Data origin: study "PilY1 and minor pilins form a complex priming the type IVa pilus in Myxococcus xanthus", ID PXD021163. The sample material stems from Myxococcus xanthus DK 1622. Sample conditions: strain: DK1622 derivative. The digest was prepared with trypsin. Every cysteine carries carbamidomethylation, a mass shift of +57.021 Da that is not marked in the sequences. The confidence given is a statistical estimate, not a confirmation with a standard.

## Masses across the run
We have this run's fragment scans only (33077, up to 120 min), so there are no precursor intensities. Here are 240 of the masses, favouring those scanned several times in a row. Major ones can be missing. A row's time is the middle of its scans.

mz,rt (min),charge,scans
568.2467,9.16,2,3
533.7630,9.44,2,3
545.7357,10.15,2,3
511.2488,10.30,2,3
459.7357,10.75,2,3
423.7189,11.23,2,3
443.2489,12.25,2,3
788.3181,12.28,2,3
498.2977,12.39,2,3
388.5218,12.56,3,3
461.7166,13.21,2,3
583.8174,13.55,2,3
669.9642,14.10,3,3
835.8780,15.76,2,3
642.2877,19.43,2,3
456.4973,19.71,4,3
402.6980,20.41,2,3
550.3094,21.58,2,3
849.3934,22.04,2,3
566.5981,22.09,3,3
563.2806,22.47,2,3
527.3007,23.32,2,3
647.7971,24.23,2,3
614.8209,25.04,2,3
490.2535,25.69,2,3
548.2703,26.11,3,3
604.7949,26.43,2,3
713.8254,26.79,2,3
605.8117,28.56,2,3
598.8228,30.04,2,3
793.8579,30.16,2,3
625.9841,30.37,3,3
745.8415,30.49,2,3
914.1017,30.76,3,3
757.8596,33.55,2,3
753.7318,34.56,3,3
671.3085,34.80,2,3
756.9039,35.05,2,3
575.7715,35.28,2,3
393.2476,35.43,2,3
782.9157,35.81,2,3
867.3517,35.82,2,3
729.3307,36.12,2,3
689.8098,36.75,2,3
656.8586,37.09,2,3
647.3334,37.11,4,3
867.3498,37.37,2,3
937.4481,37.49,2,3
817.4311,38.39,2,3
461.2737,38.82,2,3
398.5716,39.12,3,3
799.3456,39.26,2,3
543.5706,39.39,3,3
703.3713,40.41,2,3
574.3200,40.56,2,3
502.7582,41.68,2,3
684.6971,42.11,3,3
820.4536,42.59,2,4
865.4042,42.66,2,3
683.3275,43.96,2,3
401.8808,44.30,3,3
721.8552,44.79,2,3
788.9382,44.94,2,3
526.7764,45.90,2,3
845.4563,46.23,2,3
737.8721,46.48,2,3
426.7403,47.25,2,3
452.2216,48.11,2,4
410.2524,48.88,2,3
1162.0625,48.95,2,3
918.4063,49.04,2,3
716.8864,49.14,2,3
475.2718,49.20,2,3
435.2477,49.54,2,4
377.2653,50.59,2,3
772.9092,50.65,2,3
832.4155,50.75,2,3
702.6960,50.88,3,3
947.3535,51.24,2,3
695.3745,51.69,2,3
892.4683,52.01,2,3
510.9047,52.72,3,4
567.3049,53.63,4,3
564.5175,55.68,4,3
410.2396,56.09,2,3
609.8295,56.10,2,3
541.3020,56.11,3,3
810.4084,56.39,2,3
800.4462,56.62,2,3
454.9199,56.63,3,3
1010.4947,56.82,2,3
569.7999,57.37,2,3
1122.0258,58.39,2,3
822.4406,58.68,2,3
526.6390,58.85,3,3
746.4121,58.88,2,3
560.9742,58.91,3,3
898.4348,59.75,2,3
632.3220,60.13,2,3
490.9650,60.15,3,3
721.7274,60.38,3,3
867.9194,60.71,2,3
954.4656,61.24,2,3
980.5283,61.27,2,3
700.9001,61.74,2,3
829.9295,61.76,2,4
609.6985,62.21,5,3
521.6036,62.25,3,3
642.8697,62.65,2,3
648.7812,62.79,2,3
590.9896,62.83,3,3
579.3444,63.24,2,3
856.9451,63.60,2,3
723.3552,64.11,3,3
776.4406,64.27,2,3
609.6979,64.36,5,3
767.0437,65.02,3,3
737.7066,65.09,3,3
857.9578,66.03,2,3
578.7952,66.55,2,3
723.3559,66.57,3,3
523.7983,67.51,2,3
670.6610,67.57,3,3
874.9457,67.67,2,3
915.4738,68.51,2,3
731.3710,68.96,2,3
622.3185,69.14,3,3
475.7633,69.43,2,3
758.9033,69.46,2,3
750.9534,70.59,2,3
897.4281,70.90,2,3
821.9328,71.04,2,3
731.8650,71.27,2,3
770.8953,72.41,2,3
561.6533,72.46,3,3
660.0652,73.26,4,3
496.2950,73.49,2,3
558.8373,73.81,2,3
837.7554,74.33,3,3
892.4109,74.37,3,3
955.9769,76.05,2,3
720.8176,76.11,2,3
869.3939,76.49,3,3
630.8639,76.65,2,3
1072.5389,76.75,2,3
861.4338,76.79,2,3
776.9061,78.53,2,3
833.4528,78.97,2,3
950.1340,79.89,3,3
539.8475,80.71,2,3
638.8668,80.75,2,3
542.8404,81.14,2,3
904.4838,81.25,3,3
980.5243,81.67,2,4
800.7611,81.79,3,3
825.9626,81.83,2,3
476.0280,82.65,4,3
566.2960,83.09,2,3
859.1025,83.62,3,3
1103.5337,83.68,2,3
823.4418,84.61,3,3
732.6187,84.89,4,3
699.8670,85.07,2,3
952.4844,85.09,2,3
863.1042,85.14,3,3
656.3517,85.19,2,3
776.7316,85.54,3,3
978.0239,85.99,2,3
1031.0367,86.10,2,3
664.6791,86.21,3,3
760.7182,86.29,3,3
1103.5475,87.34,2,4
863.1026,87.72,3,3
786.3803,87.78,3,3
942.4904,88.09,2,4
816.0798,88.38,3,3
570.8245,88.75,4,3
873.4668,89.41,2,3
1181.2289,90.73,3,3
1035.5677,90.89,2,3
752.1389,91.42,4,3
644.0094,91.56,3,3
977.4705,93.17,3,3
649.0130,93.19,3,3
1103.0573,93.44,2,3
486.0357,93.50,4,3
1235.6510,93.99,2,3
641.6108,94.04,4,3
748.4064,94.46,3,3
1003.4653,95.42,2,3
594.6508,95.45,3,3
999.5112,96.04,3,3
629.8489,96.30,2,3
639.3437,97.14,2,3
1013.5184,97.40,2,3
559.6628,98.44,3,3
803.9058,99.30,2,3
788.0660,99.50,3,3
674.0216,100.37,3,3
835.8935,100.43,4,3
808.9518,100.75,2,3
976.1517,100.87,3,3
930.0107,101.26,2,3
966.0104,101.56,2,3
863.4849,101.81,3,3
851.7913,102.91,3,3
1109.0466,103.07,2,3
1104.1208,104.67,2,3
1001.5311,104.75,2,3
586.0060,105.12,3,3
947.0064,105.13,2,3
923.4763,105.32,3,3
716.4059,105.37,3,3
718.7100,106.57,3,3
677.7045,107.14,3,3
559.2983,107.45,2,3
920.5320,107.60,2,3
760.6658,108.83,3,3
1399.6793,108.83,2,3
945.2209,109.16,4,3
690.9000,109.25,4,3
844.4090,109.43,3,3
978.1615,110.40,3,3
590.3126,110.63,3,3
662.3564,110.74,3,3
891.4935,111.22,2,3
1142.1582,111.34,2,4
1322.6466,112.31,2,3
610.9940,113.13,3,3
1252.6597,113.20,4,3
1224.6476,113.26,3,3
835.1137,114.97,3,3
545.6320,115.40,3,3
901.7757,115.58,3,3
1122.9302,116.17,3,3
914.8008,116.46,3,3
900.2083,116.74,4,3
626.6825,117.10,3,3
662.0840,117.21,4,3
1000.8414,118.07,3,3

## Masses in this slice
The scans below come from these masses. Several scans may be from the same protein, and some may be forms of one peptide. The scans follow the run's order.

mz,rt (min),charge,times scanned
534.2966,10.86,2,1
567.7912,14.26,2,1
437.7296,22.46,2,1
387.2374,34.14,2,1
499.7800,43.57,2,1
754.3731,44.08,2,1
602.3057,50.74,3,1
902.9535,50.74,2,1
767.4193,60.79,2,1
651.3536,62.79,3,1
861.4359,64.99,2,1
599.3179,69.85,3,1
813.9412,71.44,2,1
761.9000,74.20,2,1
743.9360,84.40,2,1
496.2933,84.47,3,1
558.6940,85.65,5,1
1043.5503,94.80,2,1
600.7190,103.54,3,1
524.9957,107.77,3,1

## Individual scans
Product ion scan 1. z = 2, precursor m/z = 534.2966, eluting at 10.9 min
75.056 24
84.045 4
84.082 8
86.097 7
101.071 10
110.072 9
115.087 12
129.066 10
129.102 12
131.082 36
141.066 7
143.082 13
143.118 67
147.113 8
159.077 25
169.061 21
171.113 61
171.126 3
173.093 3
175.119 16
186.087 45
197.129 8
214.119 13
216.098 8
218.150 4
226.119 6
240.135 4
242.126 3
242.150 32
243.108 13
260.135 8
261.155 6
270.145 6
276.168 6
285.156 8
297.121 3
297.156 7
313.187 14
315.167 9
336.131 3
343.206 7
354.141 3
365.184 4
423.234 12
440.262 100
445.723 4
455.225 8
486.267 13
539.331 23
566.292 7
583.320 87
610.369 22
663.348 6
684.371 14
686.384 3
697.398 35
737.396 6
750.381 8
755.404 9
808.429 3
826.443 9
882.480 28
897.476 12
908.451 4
Peptide call: AVAAATPPQNK
Confidence: confident
Interpreted peaks:
147.113 y1
261.155 y2
486.267 y4
583.320 y5
684.371 y6
755.404 y7
826.443 y8
897.476 y9
171.113 b2
242.150 b3
313.187 b4
129.102 y1-18
566.292 y5-17
737.396 y7-18
808.429 y8-18
143.118 a2
214.119 AAA internal
270.145 ATP internal
315.167 AAAT internal
84.045 immonium Q-17
84.082 immonium K-17
101.071 immonium Q
Further peaks fit a co-eluting peptide: GQGQSAVPPAR (2+), giving y1 175.119, b2 186.087, b3 243.108, y3 343.206, y4 440.262, y5 539.331, y6 610.369, y7 697.398, y9 882.480

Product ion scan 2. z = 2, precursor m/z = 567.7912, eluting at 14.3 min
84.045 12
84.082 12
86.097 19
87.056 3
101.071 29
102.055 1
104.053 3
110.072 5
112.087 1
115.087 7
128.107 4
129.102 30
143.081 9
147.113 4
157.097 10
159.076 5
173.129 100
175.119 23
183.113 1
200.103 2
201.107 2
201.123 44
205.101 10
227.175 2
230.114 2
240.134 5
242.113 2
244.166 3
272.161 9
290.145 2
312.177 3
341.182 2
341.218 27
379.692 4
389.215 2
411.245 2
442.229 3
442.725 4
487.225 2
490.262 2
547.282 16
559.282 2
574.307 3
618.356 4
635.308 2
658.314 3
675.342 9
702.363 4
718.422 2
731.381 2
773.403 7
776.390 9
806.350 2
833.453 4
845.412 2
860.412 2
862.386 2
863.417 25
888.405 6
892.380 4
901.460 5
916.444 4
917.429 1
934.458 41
Peptide call: SIASTQGTVDR
Confidence: confident
Interpreted peaks:
175.119 y1
290.145 y2
389.215 y3
490.262 y4
547.282 y5
675.342 y6
776.390 y7
863.417 y8
934.458 y9
201.123 b2
272.161 b3
658.314 y6-17
379.692 y7-18^2+
845.412 y8-18
916.444 y9-18
917.429 y9-17
183.113 b2-18
341.182 b4-18
442.229 b5-18
173.129 a2
244.166 a3
559.282 prec-17^2+
159.076 AS internal
230.114 TQ internal
84.045 immonium Q-17
86.097 immonium L/I
101.071 immonium Q
112.087 immonium R-17

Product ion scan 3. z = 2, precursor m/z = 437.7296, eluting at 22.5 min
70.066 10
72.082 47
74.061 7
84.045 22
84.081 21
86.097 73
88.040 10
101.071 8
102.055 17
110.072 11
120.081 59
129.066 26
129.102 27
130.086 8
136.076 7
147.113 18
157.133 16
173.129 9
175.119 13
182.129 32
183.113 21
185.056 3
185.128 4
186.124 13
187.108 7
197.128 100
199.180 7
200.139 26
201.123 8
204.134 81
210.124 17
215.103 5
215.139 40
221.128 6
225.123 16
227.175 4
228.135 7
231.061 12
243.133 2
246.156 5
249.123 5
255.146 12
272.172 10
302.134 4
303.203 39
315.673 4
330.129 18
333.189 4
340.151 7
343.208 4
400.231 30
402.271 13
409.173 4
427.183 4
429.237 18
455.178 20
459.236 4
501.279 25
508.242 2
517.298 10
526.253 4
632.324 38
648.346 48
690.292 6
Peptide call: EIDDVVGK
Confidence: possible
Not ruled out: ELDDVVGK [possible]
Interpreted peaks (best match):
147.113 y1
204.134 y2
303.203 y3
402.271 y4
517.298 y5
632.324 y6
243.133 b2
129.102 y1-18
130.086 y1-17
186.124 y2-18
187.108 y2-17
225.123 b2-18
340.151 b3-18
455.178 b4-18
102.055 a1
215.139 a2
330.129 DDV internal
72.082 immonium V
84.045 immonium E-18
84.081 immonium K-17
86.097 immonium L/I
88.040 immonium D
Further peaks fit a co-eluting peptide: QVFTGAPR (2+), giving y1 175.119, b2 228.135, y2 272.172, y3 343.208, y4 400.231, y5 501.279, y6 648.346

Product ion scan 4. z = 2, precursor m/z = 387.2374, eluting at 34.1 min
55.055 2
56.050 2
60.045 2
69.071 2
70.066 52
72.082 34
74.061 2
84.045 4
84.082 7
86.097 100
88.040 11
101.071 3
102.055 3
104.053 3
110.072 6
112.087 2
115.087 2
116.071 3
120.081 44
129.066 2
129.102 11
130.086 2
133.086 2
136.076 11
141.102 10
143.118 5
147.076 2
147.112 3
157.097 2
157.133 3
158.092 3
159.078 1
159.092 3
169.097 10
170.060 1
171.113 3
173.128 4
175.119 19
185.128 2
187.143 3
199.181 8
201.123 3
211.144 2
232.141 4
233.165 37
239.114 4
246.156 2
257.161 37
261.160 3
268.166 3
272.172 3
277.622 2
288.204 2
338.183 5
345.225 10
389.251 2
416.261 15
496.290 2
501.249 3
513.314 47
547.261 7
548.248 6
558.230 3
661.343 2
Peptide call: FIPAVAR
Confidence: likely
Not ruled out: FLPAVAR [unlikely]
Interpreted peaks (best match):
175.119 y1
246.156 y2
345.225 y3
416.261 y4
513.314 y5
257.161 y5^2+
261.160 b2
158.092 y1-17
496.290 y5-17
233.165 a2
141.102 PA-28 internal
143.118 AV-28 internal
169.097 PA internal
171.113 AV internal
211.144 IP internal
268.166 PAV internal
70.066 immonium P
72.082 immonium V
86.097 immonium L/I
112.087 immonium R-17
120.081 immonium F

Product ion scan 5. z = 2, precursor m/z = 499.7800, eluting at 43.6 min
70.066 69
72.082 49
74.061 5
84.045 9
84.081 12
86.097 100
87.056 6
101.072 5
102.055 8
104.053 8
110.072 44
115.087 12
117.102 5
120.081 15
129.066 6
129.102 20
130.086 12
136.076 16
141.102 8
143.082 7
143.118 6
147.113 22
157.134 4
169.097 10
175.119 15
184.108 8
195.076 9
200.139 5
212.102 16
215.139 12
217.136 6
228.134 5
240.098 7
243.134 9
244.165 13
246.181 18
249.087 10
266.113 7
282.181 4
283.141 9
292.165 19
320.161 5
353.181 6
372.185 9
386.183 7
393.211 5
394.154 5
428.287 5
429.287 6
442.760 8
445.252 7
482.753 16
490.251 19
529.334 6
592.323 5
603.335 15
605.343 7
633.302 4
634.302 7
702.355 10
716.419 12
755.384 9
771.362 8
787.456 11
Peptide call: NPALLDEVK
Confidence: confident
Interpreted peaks:
147.113 y1
246.181 y2
490.251 y4
603.335 y5
716.419 y6
787.456 y7
442.760 y8^2+
212.102 b2
283.141 b3
129.102 y1-18
130.086 y1-17
195.076 b2-17
266.113 b3-17
87.056 a1
184.108 a2
141.102 PA-28 internal
169.097 PA internal
282.181 PAL internal
70.066 immonium P
72.082 immonium V
84.045 immonium E-18
84.081 immonium K-17
86.097 immonium L/I
102.055 immonium E

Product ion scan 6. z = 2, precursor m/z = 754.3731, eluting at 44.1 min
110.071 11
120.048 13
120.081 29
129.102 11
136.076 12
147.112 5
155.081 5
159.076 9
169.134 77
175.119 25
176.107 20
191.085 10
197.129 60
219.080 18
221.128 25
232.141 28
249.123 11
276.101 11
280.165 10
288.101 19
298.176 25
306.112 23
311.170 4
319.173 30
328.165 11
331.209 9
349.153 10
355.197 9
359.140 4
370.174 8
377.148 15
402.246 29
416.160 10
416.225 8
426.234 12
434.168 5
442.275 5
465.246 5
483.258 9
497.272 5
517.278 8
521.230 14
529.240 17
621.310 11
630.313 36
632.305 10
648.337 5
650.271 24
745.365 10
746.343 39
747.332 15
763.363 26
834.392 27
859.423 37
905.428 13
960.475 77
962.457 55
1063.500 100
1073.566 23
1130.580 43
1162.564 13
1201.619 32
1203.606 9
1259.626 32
Peptide call: FTPVTGAALESDGSR
Confidence: confident
Interpreted peaks:
175.119 y1
319.173 y3
521.230 y5
650.271 y6
763.363 y7
834.392 y8
905.428 y9
962.457 y10
1063.500 y11
1162.564 y12
1259.626 y13
630.313 y13^2+
249.123 b2
746.343 y7-17
621.310 y13-18^2+
328.165 b3-18
221.128 a2
745.365 prec-18^2+
159.076 TG internal
169.134 PV-28 internal
197.129 PV internal
280.165 TPV-18 internal
298.176 TPV internal
355.197 PVTG internal
426.234 PVTGA internal
497.272 PVTGAA internal
120.081 immonium F

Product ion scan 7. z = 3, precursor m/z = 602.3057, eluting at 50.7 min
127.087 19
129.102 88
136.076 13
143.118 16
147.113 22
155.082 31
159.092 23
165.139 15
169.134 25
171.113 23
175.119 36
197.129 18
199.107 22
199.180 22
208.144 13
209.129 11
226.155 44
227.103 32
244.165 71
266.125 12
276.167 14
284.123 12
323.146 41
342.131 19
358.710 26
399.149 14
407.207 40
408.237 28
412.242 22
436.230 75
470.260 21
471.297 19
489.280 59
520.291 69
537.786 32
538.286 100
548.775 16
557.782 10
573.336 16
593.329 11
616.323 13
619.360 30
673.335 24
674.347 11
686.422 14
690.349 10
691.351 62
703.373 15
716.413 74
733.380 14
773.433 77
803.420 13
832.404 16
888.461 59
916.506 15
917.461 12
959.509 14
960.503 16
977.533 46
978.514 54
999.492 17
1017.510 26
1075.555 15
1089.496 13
Peptide call: GAHGLPTGPEDGPVLMTR
Confidence: confident
Interpreted peaks:
175.119 y1
276.167 y2
407.207 y3
520.291 y4
619.360 y5
716.413 y6
358.710 y6^2+
773.433 y7
888.461 y8
1017.510 y9
557.782 y10^2+
266.125 b3
323.146 b4
436.230 b5
691.351 b8
1089.496 b12
999.492 y9-18
548.775 y10-18^2+
616.323 b7-18
673.335 b8-18
408.237 a5
127.087 GP-28 internal
143.118 GL-28 internal
155.082 GP internal
169.134 PV-28 internal
171.113 GL internal
197.129 PV internal
199.107 PT internal
227.103 PE internal
284.123 GPE internal
342.131 PED internal
399.149 GPED internal

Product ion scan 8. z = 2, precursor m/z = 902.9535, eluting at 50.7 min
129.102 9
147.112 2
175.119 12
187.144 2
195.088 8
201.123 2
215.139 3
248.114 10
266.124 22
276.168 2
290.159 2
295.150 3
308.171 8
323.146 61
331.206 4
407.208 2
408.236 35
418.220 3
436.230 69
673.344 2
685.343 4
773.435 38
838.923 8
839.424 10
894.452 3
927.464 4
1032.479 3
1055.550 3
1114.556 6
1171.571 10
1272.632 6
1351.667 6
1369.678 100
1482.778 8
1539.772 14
Same neutral mass as scan 7, at another charge and at about the same time. Recurring here: that scan's b3, b4, b5, y1, y2, y3 and y7.
Peptide call: GAHGLPTGPEDGPVLMTR
Confidence: confident
Interpreted peaks:
175.119 y1
276.168 y2
407.208 y3
773.435 y7
1114.556 y10
1171.571 y11
1272.632 y12
1369.678 y13
685.343 y13^2+
1482.778 y14
1539.772 y15
838.923 y16^2+
266.124 b3
323.146 b4
436.230 b5
1032.479 b11
1351.667 y13-18
248.114 b3-18
418.220 b5-18
673.344 b8-18
295.150 a4
408.236 a5
195.088 HG internal
308.171 HGL internal
839.424 y16^2+ isotope

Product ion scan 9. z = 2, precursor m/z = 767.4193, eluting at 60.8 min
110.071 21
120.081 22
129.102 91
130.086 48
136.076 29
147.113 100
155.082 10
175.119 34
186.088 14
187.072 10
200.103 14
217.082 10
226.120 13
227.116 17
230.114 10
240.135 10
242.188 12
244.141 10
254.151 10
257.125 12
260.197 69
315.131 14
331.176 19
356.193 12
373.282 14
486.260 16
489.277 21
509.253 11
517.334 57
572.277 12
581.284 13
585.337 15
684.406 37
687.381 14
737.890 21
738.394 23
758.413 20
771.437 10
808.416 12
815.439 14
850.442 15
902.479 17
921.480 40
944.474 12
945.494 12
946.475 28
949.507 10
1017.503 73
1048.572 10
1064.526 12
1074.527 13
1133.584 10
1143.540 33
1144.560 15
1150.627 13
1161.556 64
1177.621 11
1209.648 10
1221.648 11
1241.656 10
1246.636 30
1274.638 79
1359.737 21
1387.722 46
Peptide call: SRLEVVSMDGSLLK
Confidence: confident
Interpreted peaks:
147.113 y1
260.197 y2
373.282 y3
517.334 y5
850.442 y8
949.507 y9
1048.572 y10
1177.621 y11
244.141 b2
585.337 b5
684.406 b6
771.437 b7
902.479 b8
1017.503 b9
509.253 b9^2+
1074.527 b10
1161.556 b11
581.284 b11^2+
1274.638 b12
1387.722 b13
129.102 y1-18
130.086 y1-17
242.188 y2-18
227.116 b2-17
1143.540 b11-18
572.277 b11-18^2+
1359.737 a13
758.413 prec-18^2+

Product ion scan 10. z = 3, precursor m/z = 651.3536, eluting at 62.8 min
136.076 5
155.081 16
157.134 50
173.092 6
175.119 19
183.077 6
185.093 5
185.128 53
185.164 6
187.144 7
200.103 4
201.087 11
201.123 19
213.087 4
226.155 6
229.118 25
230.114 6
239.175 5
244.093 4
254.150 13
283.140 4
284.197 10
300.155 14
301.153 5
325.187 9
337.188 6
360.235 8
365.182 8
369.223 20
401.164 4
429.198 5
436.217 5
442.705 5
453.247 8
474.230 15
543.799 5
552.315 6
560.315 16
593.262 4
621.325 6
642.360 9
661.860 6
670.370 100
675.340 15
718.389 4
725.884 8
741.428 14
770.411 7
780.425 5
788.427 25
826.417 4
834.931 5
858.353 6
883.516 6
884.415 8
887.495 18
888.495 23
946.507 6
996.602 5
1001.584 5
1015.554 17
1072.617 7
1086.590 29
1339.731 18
Peptide call: ALVEAEPGVAQVLDAEGKR
Confidence: confident
Interpreted peaks:
175.119 y1
360.235 y3
560.315 y5
675.340 y6
788.427 y7
887.495 y8
1015.554 y9
1086.590 y10
543.799 y10^2+
1339.731 y13
670.370 y13^2+
770.411 y15^2+
834.931 y16^2+
185.128 b2
284.197 b3
661.860 y13-17^2+
725.884 y14-18^2+
826.417 y16-17^2+
157.134 a2
155.081 PG internal
173.092 EA-28 internal
183.077 EA-18 internal
200.103 AQ internal
201.087 EA internal
201.123 VE-28 internal
229.118 VE internal
254.150 PGV internal
300.155 VEA internal
325.187 PGVA internal
429.198 VEAE internal
453.247 PGVAQ internal
552.315 PGVAQV internal
Further peaks fit a co-eluting peptide: VFNVRPGLIVGPDDPSDR (3+), giving y4 474.230, y8 858.353, b8 883.516, b9 996.602

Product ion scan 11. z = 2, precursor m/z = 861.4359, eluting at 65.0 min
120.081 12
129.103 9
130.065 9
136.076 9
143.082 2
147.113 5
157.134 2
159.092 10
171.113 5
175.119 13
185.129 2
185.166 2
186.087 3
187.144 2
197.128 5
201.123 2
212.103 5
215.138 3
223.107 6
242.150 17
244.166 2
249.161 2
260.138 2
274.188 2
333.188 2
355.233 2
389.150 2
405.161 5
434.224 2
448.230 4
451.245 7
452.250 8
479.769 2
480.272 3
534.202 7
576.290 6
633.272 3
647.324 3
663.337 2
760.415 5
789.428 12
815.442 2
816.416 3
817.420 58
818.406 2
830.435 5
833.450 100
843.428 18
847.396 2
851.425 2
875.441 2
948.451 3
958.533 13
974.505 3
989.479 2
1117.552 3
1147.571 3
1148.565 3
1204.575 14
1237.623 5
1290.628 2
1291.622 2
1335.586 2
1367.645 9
Peptide call: AAVLYSQNDLAGAWSR
Confidence: confident
Interpreted peaks:
175.119 y1
448.230 y3
576.290 y5
647.324 y6
760.415 y7
875.441 y8
989.479 y9
1117.552 y10
1204.575 y11
1367.645 y12
143.082 b2
242.150 b3
355.233 b4
136.076 immonium Y
159.092 immonium W

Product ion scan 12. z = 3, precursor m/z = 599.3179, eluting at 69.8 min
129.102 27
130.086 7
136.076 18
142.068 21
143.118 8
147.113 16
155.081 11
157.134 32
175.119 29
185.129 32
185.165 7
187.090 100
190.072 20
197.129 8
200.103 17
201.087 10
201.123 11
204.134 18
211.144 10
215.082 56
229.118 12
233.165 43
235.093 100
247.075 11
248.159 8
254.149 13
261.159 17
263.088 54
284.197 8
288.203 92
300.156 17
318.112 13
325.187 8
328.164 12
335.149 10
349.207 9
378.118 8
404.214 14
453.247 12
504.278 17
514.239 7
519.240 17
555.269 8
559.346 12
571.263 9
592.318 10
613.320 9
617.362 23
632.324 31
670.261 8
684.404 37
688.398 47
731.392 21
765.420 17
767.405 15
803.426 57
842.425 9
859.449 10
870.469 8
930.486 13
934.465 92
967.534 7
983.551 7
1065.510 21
Relative to scan 10, the neutral mass is about 156.11 Da lighter. Recurring here: scan 10's b2 and b3. Shifted by that mass: that scan's y3 to 204.134 (y2 here), y5 to 404.214 (y4 here), y6 to 519.240 (y5 here), y7 to 632.324 (y6 here), y8 to 731.392 (y7 here).
Peptide call: ALVEAEPGVAQVLDAEGK
Confidence: confident
Interpreted peaks:
147.113 y1
204.134 y2
404.214 y4
519.240 y5
632.324 y6
731.392 y7
859.449 y8
930.486 y9
592.318 y12^2+
185.129 b2
284.197 b3
613.320 b6
129.102 y1-18
130.086 y1-17
842.425 y8-17
157.134 a2

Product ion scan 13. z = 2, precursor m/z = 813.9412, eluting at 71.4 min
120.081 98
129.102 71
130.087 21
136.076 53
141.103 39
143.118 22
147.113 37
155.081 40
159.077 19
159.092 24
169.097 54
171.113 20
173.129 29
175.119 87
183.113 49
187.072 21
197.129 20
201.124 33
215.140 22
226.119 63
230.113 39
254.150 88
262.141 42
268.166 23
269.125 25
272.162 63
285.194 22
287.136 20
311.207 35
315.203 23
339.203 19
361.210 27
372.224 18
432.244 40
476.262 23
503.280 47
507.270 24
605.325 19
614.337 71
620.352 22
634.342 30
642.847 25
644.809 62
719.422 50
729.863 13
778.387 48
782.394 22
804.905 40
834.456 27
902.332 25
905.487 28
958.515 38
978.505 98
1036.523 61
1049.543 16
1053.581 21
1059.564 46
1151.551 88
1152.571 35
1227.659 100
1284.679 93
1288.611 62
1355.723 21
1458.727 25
Peptide call: LSAAGPATNDLLAAVDK
Confidence: confident
Interpreted peaks:
147.113 y1
262.141 y2
361.210 y3
432.244 y4
503.280 y5
958.515 y9
1059.564 y10
1227.659 y12
614.337 y12^2+
1284.679 y13
642.847 y13^2+
1355.723 y14
201.124 b2
272.162 b3
129.102 y1-18
130.087 y1-17
605.325 y12-18^2+
634.342 y13-17^2+
183.113 b2-18
254.150 b3-18
173.129 a2
226.119 AGP internal
230.113 SAA internal
269.125 ATN-18 internal
287.136 ATN internal

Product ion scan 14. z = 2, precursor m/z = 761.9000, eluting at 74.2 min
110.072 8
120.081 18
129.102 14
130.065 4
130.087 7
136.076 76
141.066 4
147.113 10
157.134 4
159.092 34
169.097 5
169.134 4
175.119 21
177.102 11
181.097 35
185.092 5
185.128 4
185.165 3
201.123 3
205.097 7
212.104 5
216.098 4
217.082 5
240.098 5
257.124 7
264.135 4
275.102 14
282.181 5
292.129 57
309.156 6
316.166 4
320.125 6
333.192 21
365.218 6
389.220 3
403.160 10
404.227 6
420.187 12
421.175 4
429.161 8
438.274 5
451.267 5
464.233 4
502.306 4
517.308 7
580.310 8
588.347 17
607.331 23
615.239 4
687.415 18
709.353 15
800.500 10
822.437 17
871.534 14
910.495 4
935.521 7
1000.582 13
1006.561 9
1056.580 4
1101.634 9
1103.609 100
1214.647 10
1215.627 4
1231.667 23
Peptide call: YQQPALIEEYIR
Confidence: confident
Interpreted peaks:
175.119 y1
451.267 y3
580.310 y4
709.353 y5
822.437 y6
935.521 y7
1006.561 y8
1103.609 y9
1231.667 y10
292.129 b2
420.187 b3
1214.647 y10-17
607.331 y10-18^2+
275.102 b2-17
403.160 b3-17
264.135 a2
157.134 AL-28 internal
169.097 PA internal
185.128 AL internal
257.124 QQ internal
282.181 PAL internal
136.076 immonium Y

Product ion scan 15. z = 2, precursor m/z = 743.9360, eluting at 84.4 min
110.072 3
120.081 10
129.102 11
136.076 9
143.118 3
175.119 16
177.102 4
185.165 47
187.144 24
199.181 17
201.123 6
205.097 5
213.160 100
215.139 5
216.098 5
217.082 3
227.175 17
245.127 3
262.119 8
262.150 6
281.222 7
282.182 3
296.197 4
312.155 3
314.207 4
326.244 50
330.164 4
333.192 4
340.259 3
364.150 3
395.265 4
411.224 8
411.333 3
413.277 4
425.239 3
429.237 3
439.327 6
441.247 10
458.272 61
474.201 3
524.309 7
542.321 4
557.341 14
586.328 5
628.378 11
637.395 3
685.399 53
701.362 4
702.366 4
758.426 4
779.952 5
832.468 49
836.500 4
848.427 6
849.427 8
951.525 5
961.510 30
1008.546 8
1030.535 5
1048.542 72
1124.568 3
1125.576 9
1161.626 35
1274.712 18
Peptide call: VIILSEFGAVPVSR
Confidence: confident
Interpreted peaks:
175.119 y1
262.150 y2
458.272 y4
557.341 y5
628.378 y6
685.399 y7
832.468 y8
961.510 y9
1048.542 y10
1161.626 y11
1274.712 y12
213.160 b2
326.244 b3
439.327 b4
245.127 y2-17
441.247 y4-17
1030.535 y10-18
637.395 b6-18
185.165 a2
411.333 a4
177.102 FG-28 internal
199.181 II-28 internal
201.123 LS internal
205.097 FG internal
217.082 SE internal
227.175 II internal
296.197 VPV internal
312.155 LSE-18 internal
314.207 ILS internal
330.164 LSE internal
340.259 IIL internal
364.150 SEF internal
120.081 immonium F

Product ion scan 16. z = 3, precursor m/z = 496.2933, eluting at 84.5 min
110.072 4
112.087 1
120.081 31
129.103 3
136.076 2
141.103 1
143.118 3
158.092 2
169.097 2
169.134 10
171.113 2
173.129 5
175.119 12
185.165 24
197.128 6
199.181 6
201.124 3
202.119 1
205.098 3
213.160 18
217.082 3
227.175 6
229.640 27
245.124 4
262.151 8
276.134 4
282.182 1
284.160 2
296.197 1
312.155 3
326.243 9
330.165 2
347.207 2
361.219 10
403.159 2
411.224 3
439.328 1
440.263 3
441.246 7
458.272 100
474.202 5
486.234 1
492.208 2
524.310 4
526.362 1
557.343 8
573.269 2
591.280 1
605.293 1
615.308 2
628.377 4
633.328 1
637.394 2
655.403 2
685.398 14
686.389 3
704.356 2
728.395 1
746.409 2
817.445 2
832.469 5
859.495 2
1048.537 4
Same neutral mass as scan 15, in a different charge state and at about the same time. Shared peaks include that scan's y1, y2, y4, y5, y6, y7, y8 and y10.
Peptide call: VIILSEFGAVPVSR
Confidence: confident
Interpreted peaks:
175.119 y1
262.151 y2
361.219 y3
458.272 y4
229.640 y4^2+
557.343 y5
628.377 y6
685.398 y7
832.469 y8
1048.537 y10
213.160 b2
326.243 b3
439.328 b4
526.362 b5
655.403 b6
859.495 b8
158.092 y1-17
245.124 y2-17
440.263 y4-18
441.246 y4-17
637.394 b6-18
185.165 a2
143.118 AV-28 internal
169.134 VP-28 internal
171.113 AV internal
173.129 LS-28 internal
197.128 VP internal
199.181 II-28 internal
201.124 LS internal
205.098 FG internal
217.082 SE internal
227.175 II internal
276.134 FGA internal
284.160 PVS internal
296.197 VPV internal
312.155 LSE-18 internal
330.165 LSE internal
112.087 immonium R-17
120.081 immonium F

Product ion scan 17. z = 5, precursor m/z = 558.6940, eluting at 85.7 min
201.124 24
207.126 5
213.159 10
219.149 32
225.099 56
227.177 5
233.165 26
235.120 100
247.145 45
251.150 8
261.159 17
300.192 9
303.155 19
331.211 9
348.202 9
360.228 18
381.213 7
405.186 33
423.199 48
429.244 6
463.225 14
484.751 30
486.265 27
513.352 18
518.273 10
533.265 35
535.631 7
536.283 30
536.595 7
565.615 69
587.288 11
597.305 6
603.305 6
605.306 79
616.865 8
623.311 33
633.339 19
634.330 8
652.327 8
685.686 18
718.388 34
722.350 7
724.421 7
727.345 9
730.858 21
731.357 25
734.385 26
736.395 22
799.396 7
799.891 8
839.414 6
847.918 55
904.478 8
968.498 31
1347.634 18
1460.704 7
Peptide call: HSPTLSLVFLPHLDYTPHTFGPNAK
Confidence: confident
Interpreted peaks:
429.244 y4
486.265 y5
633.339 y6
734.385 y7
968.498 y9
484.751 y9^2+
1347.634 y12
1460.704 y13
730.858 y13^2+
799.396 y14^2+
533.265 y14^3+
847.918 y15^2+
565.615 y15^3+
904.478 y16^2+
603.305 y16^3+
652.327 y17^3+
225.099 b2
423.199 b4
536.283 b5
623.311 b6
736.395 b7
201.124 y2-17
235.120 y5-17^2+
722.350 y13-17^2+
839.414 y15-17^2+
405.186 b4-18
518.273 b5-18
605.306 b6-18
303.155 b6-18^2+
718.388 b7-18
213.159 LV internal
219.149 VF-28 internal
233.165 FL-28 internal
247.145 VF internal
251.150 HL internal
261.159 FL internal
300.192 SLV internal
348.202 LPH internal
360.228 LVF internal
727.345 PHLDYT internal
731.357 y13^2+ isotope
799.891 y14^2+ isotope

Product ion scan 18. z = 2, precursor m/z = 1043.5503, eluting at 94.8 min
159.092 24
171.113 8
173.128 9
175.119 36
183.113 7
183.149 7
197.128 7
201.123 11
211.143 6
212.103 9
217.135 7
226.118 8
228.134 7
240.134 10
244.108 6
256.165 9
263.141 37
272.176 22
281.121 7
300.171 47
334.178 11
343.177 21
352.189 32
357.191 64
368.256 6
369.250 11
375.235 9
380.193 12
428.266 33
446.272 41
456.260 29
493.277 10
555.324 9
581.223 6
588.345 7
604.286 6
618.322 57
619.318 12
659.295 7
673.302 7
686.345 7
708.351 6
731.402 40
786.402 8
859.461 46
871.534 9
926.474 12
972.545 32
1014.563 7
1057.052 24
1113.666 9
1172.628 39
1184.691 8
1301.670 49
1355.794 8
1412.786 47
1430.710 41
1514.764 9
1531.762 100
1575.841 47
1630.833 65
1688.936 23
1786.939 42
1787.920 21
Peptide call: LWGVVTEEEALQIGDASLR
Confidence: probable
Interpreted peaks:
175.119 y1
375.235 y3
446.272 y4
618.322 y6
731.402 y7
859.461 y8
972.545 y9
1172.628 y11
1301.670 y12
1430.710 y13
1531.762 y14
1630.833 y15
1786.939 y17
300.171 b2
357.191 b3
456.260 b4
555.324 b5
428.266 y4-18
272.176 a2
171.113 IG internal
173.128 VT-28 internal
183.113 VT-18 internal
201.123 VT internal
244.108 WG internal
256.165 GVV internal
343.177 WGV internal
159.092 immonium W

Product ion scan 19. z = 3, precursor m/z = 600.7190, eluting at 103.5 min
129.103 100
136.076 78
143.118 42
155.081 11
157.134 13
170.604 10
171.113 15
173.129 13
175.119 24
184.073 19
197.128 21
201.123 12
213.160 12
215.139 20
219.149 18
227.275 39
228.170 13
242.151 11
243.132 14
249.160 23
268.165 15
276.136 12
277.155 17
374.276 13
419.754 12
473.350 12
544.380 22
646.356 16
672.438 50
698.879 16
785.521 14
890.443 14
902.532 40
Peptide call: IYVKDVLALLQAVKVK
Confidence: probable
Interpreted peaks:
374.276 y3
544.380 y5
672.438 y6
785.521 y7
277.155 b2
902.532 b8
129.103 y1-18
228.170 y2-18
249.160 a2
136.076 immonium Y

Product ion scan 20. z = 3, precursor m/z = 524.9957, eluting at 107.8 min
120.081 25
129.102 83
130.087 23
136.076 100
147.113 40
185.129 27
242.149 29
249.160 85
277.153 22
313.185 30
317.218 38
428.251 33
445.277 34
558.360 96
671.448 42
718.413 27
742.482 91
Compared with scan 19, this peptide measures about 227.17 Da lighter. Recurring here: that scan's b2. Moved by the same mass: scan 19's y5 to 317.218 (y3 here), y6 to 445.277 (y4 here), y7 to 558.360 (y5 here).
Peptide call: IYVKDVLALLQAVK
Confidence: confident
Interpreted peaks:
147.113 y1
317.218 y3
445.277 y4
558.360 y5
671.448 y6
742.482 y7
277.153 b2
718.413 b6
129.102 y1-18
130.087 y1-17
428.251 y4-17
249.160 a2
185.129 LA internal
242.149 LQ internal
313.185 LQA internal
136.076 immonium Y

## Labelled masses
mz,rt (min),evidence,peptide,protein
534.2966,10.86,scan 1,AVAAATPPQNK,FHA domain protein (Q1DCN6)
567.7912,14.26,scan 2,SIASTQGTVDR,FHA domain protein (Q1DCN6)
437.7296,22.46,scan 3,EIDDVVGK (I or L uncertain),Type I phosphodiesterase/nucleotide pyrophosphatase family protein (Q1D4E5)
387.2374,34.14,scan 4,FIPAVAR (I or L uncertain),Membrane protein (Q1D022)
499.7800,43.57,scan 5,NPALLDEVK,Type I phosphodiesterase/nucleotide pyrophosphatase family protein (Q1D4E5)
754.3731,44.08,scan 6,FTPVTGAALESDGSR,FHA domain protein (Q1DCN6)
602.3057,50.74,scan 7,GAHGLPTGPEDGPVLMTR,Type I phosphodiesterase/nucleotide pyrophosphatase family protein (Q1D4E5)
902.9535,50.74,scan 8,GAHGLPTGPEDGPVLMTR,Type I phosphodiesterase/nucleotide pyrophosphatase family protein (Q1D4E5)
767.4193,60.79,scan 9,SRLEVVSMDGSLLK,Type I phosphodiesterase/nucleotide pyrophosphatase family protein (Q1D4E5)
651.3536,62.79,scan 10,ALVEAEPGVAQVLDAEGKR,Type I phosphodiesterase/nucleotide pyrophosphatase family protein (Q1D4E5)
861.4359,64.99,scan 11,AAVLYSQNDLAGAWSR,Membrane protein (Q1D022)
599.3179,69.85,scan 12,ALVEAEPGVAQVLDAEGK,Type I phosphodiesterase/nucleotide pyrophosphatase family protein (Q1D4E5)
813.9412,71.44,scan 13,LSAAGPATNDLLAAVDK,FHA domain protein (Q1DCN6)
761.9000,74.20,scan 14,YQQPALIEEYIR,D-alanine-D-alanine ligase family protein (Q1D4Z8)
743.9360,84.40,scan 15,VIILSEFGAVPVSR,Type I phosphodiesterase/nucleotide pyrophosphatase family protein (Q1D4E5)
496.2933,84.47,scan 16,VIILSEFGAVPVSR,Type I phosphodiesterase/nucleotide pyrophosphatase family protein (Q1D4E5)
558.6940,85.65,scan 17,HSPTLSLVFLPHLDYTPHTFGPNAK,Type I phosphodiesterase/nucleotide pyrophosphatase family protein (Q1D4E5)
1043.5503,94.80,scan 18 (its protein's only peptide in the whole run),LWGVVTEEEALQIGDASLR,STAS domain-containing protein (Q1D0M7) (rests on one peptide)
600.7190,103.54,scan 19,IYVKDVLALLQAVKVK,purM
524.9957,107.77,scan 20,IYVKDVLALLQAVK,purM

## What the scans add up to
- Scans 1, 2, 6 and 13: 4 peptides of FHA domain protein (MXAN_1330, Q1DCN6). These scans cover residues 380-394, 528-538, 546-562 and 646-656 of its 749 residues.
- Scans 3, 5, 7, 8, 9, 10, 12, 15, 16 and 17: 8 peptides of Type I phosphodiesterase/nucleotide pyrophosphatase family protein (MXAN_4303, Q1D4E5). These scans cover residues 183-207, 215-222, 234-247, 294-321 and 400-431 of its 461 residues.
- Scans 4 and 11: 2 peptides of Membrane protein (MXAN_5864, Q1D022). These scans cover residues 35-41 and 185-200 of its 252 residues.
- Scans 19 and 20: 2 peptides of Phosphoribosylformylglycinamidine cyclo-ligase (purM, Q1D8V5). These scans cover residues 227-242 of its 345 residues.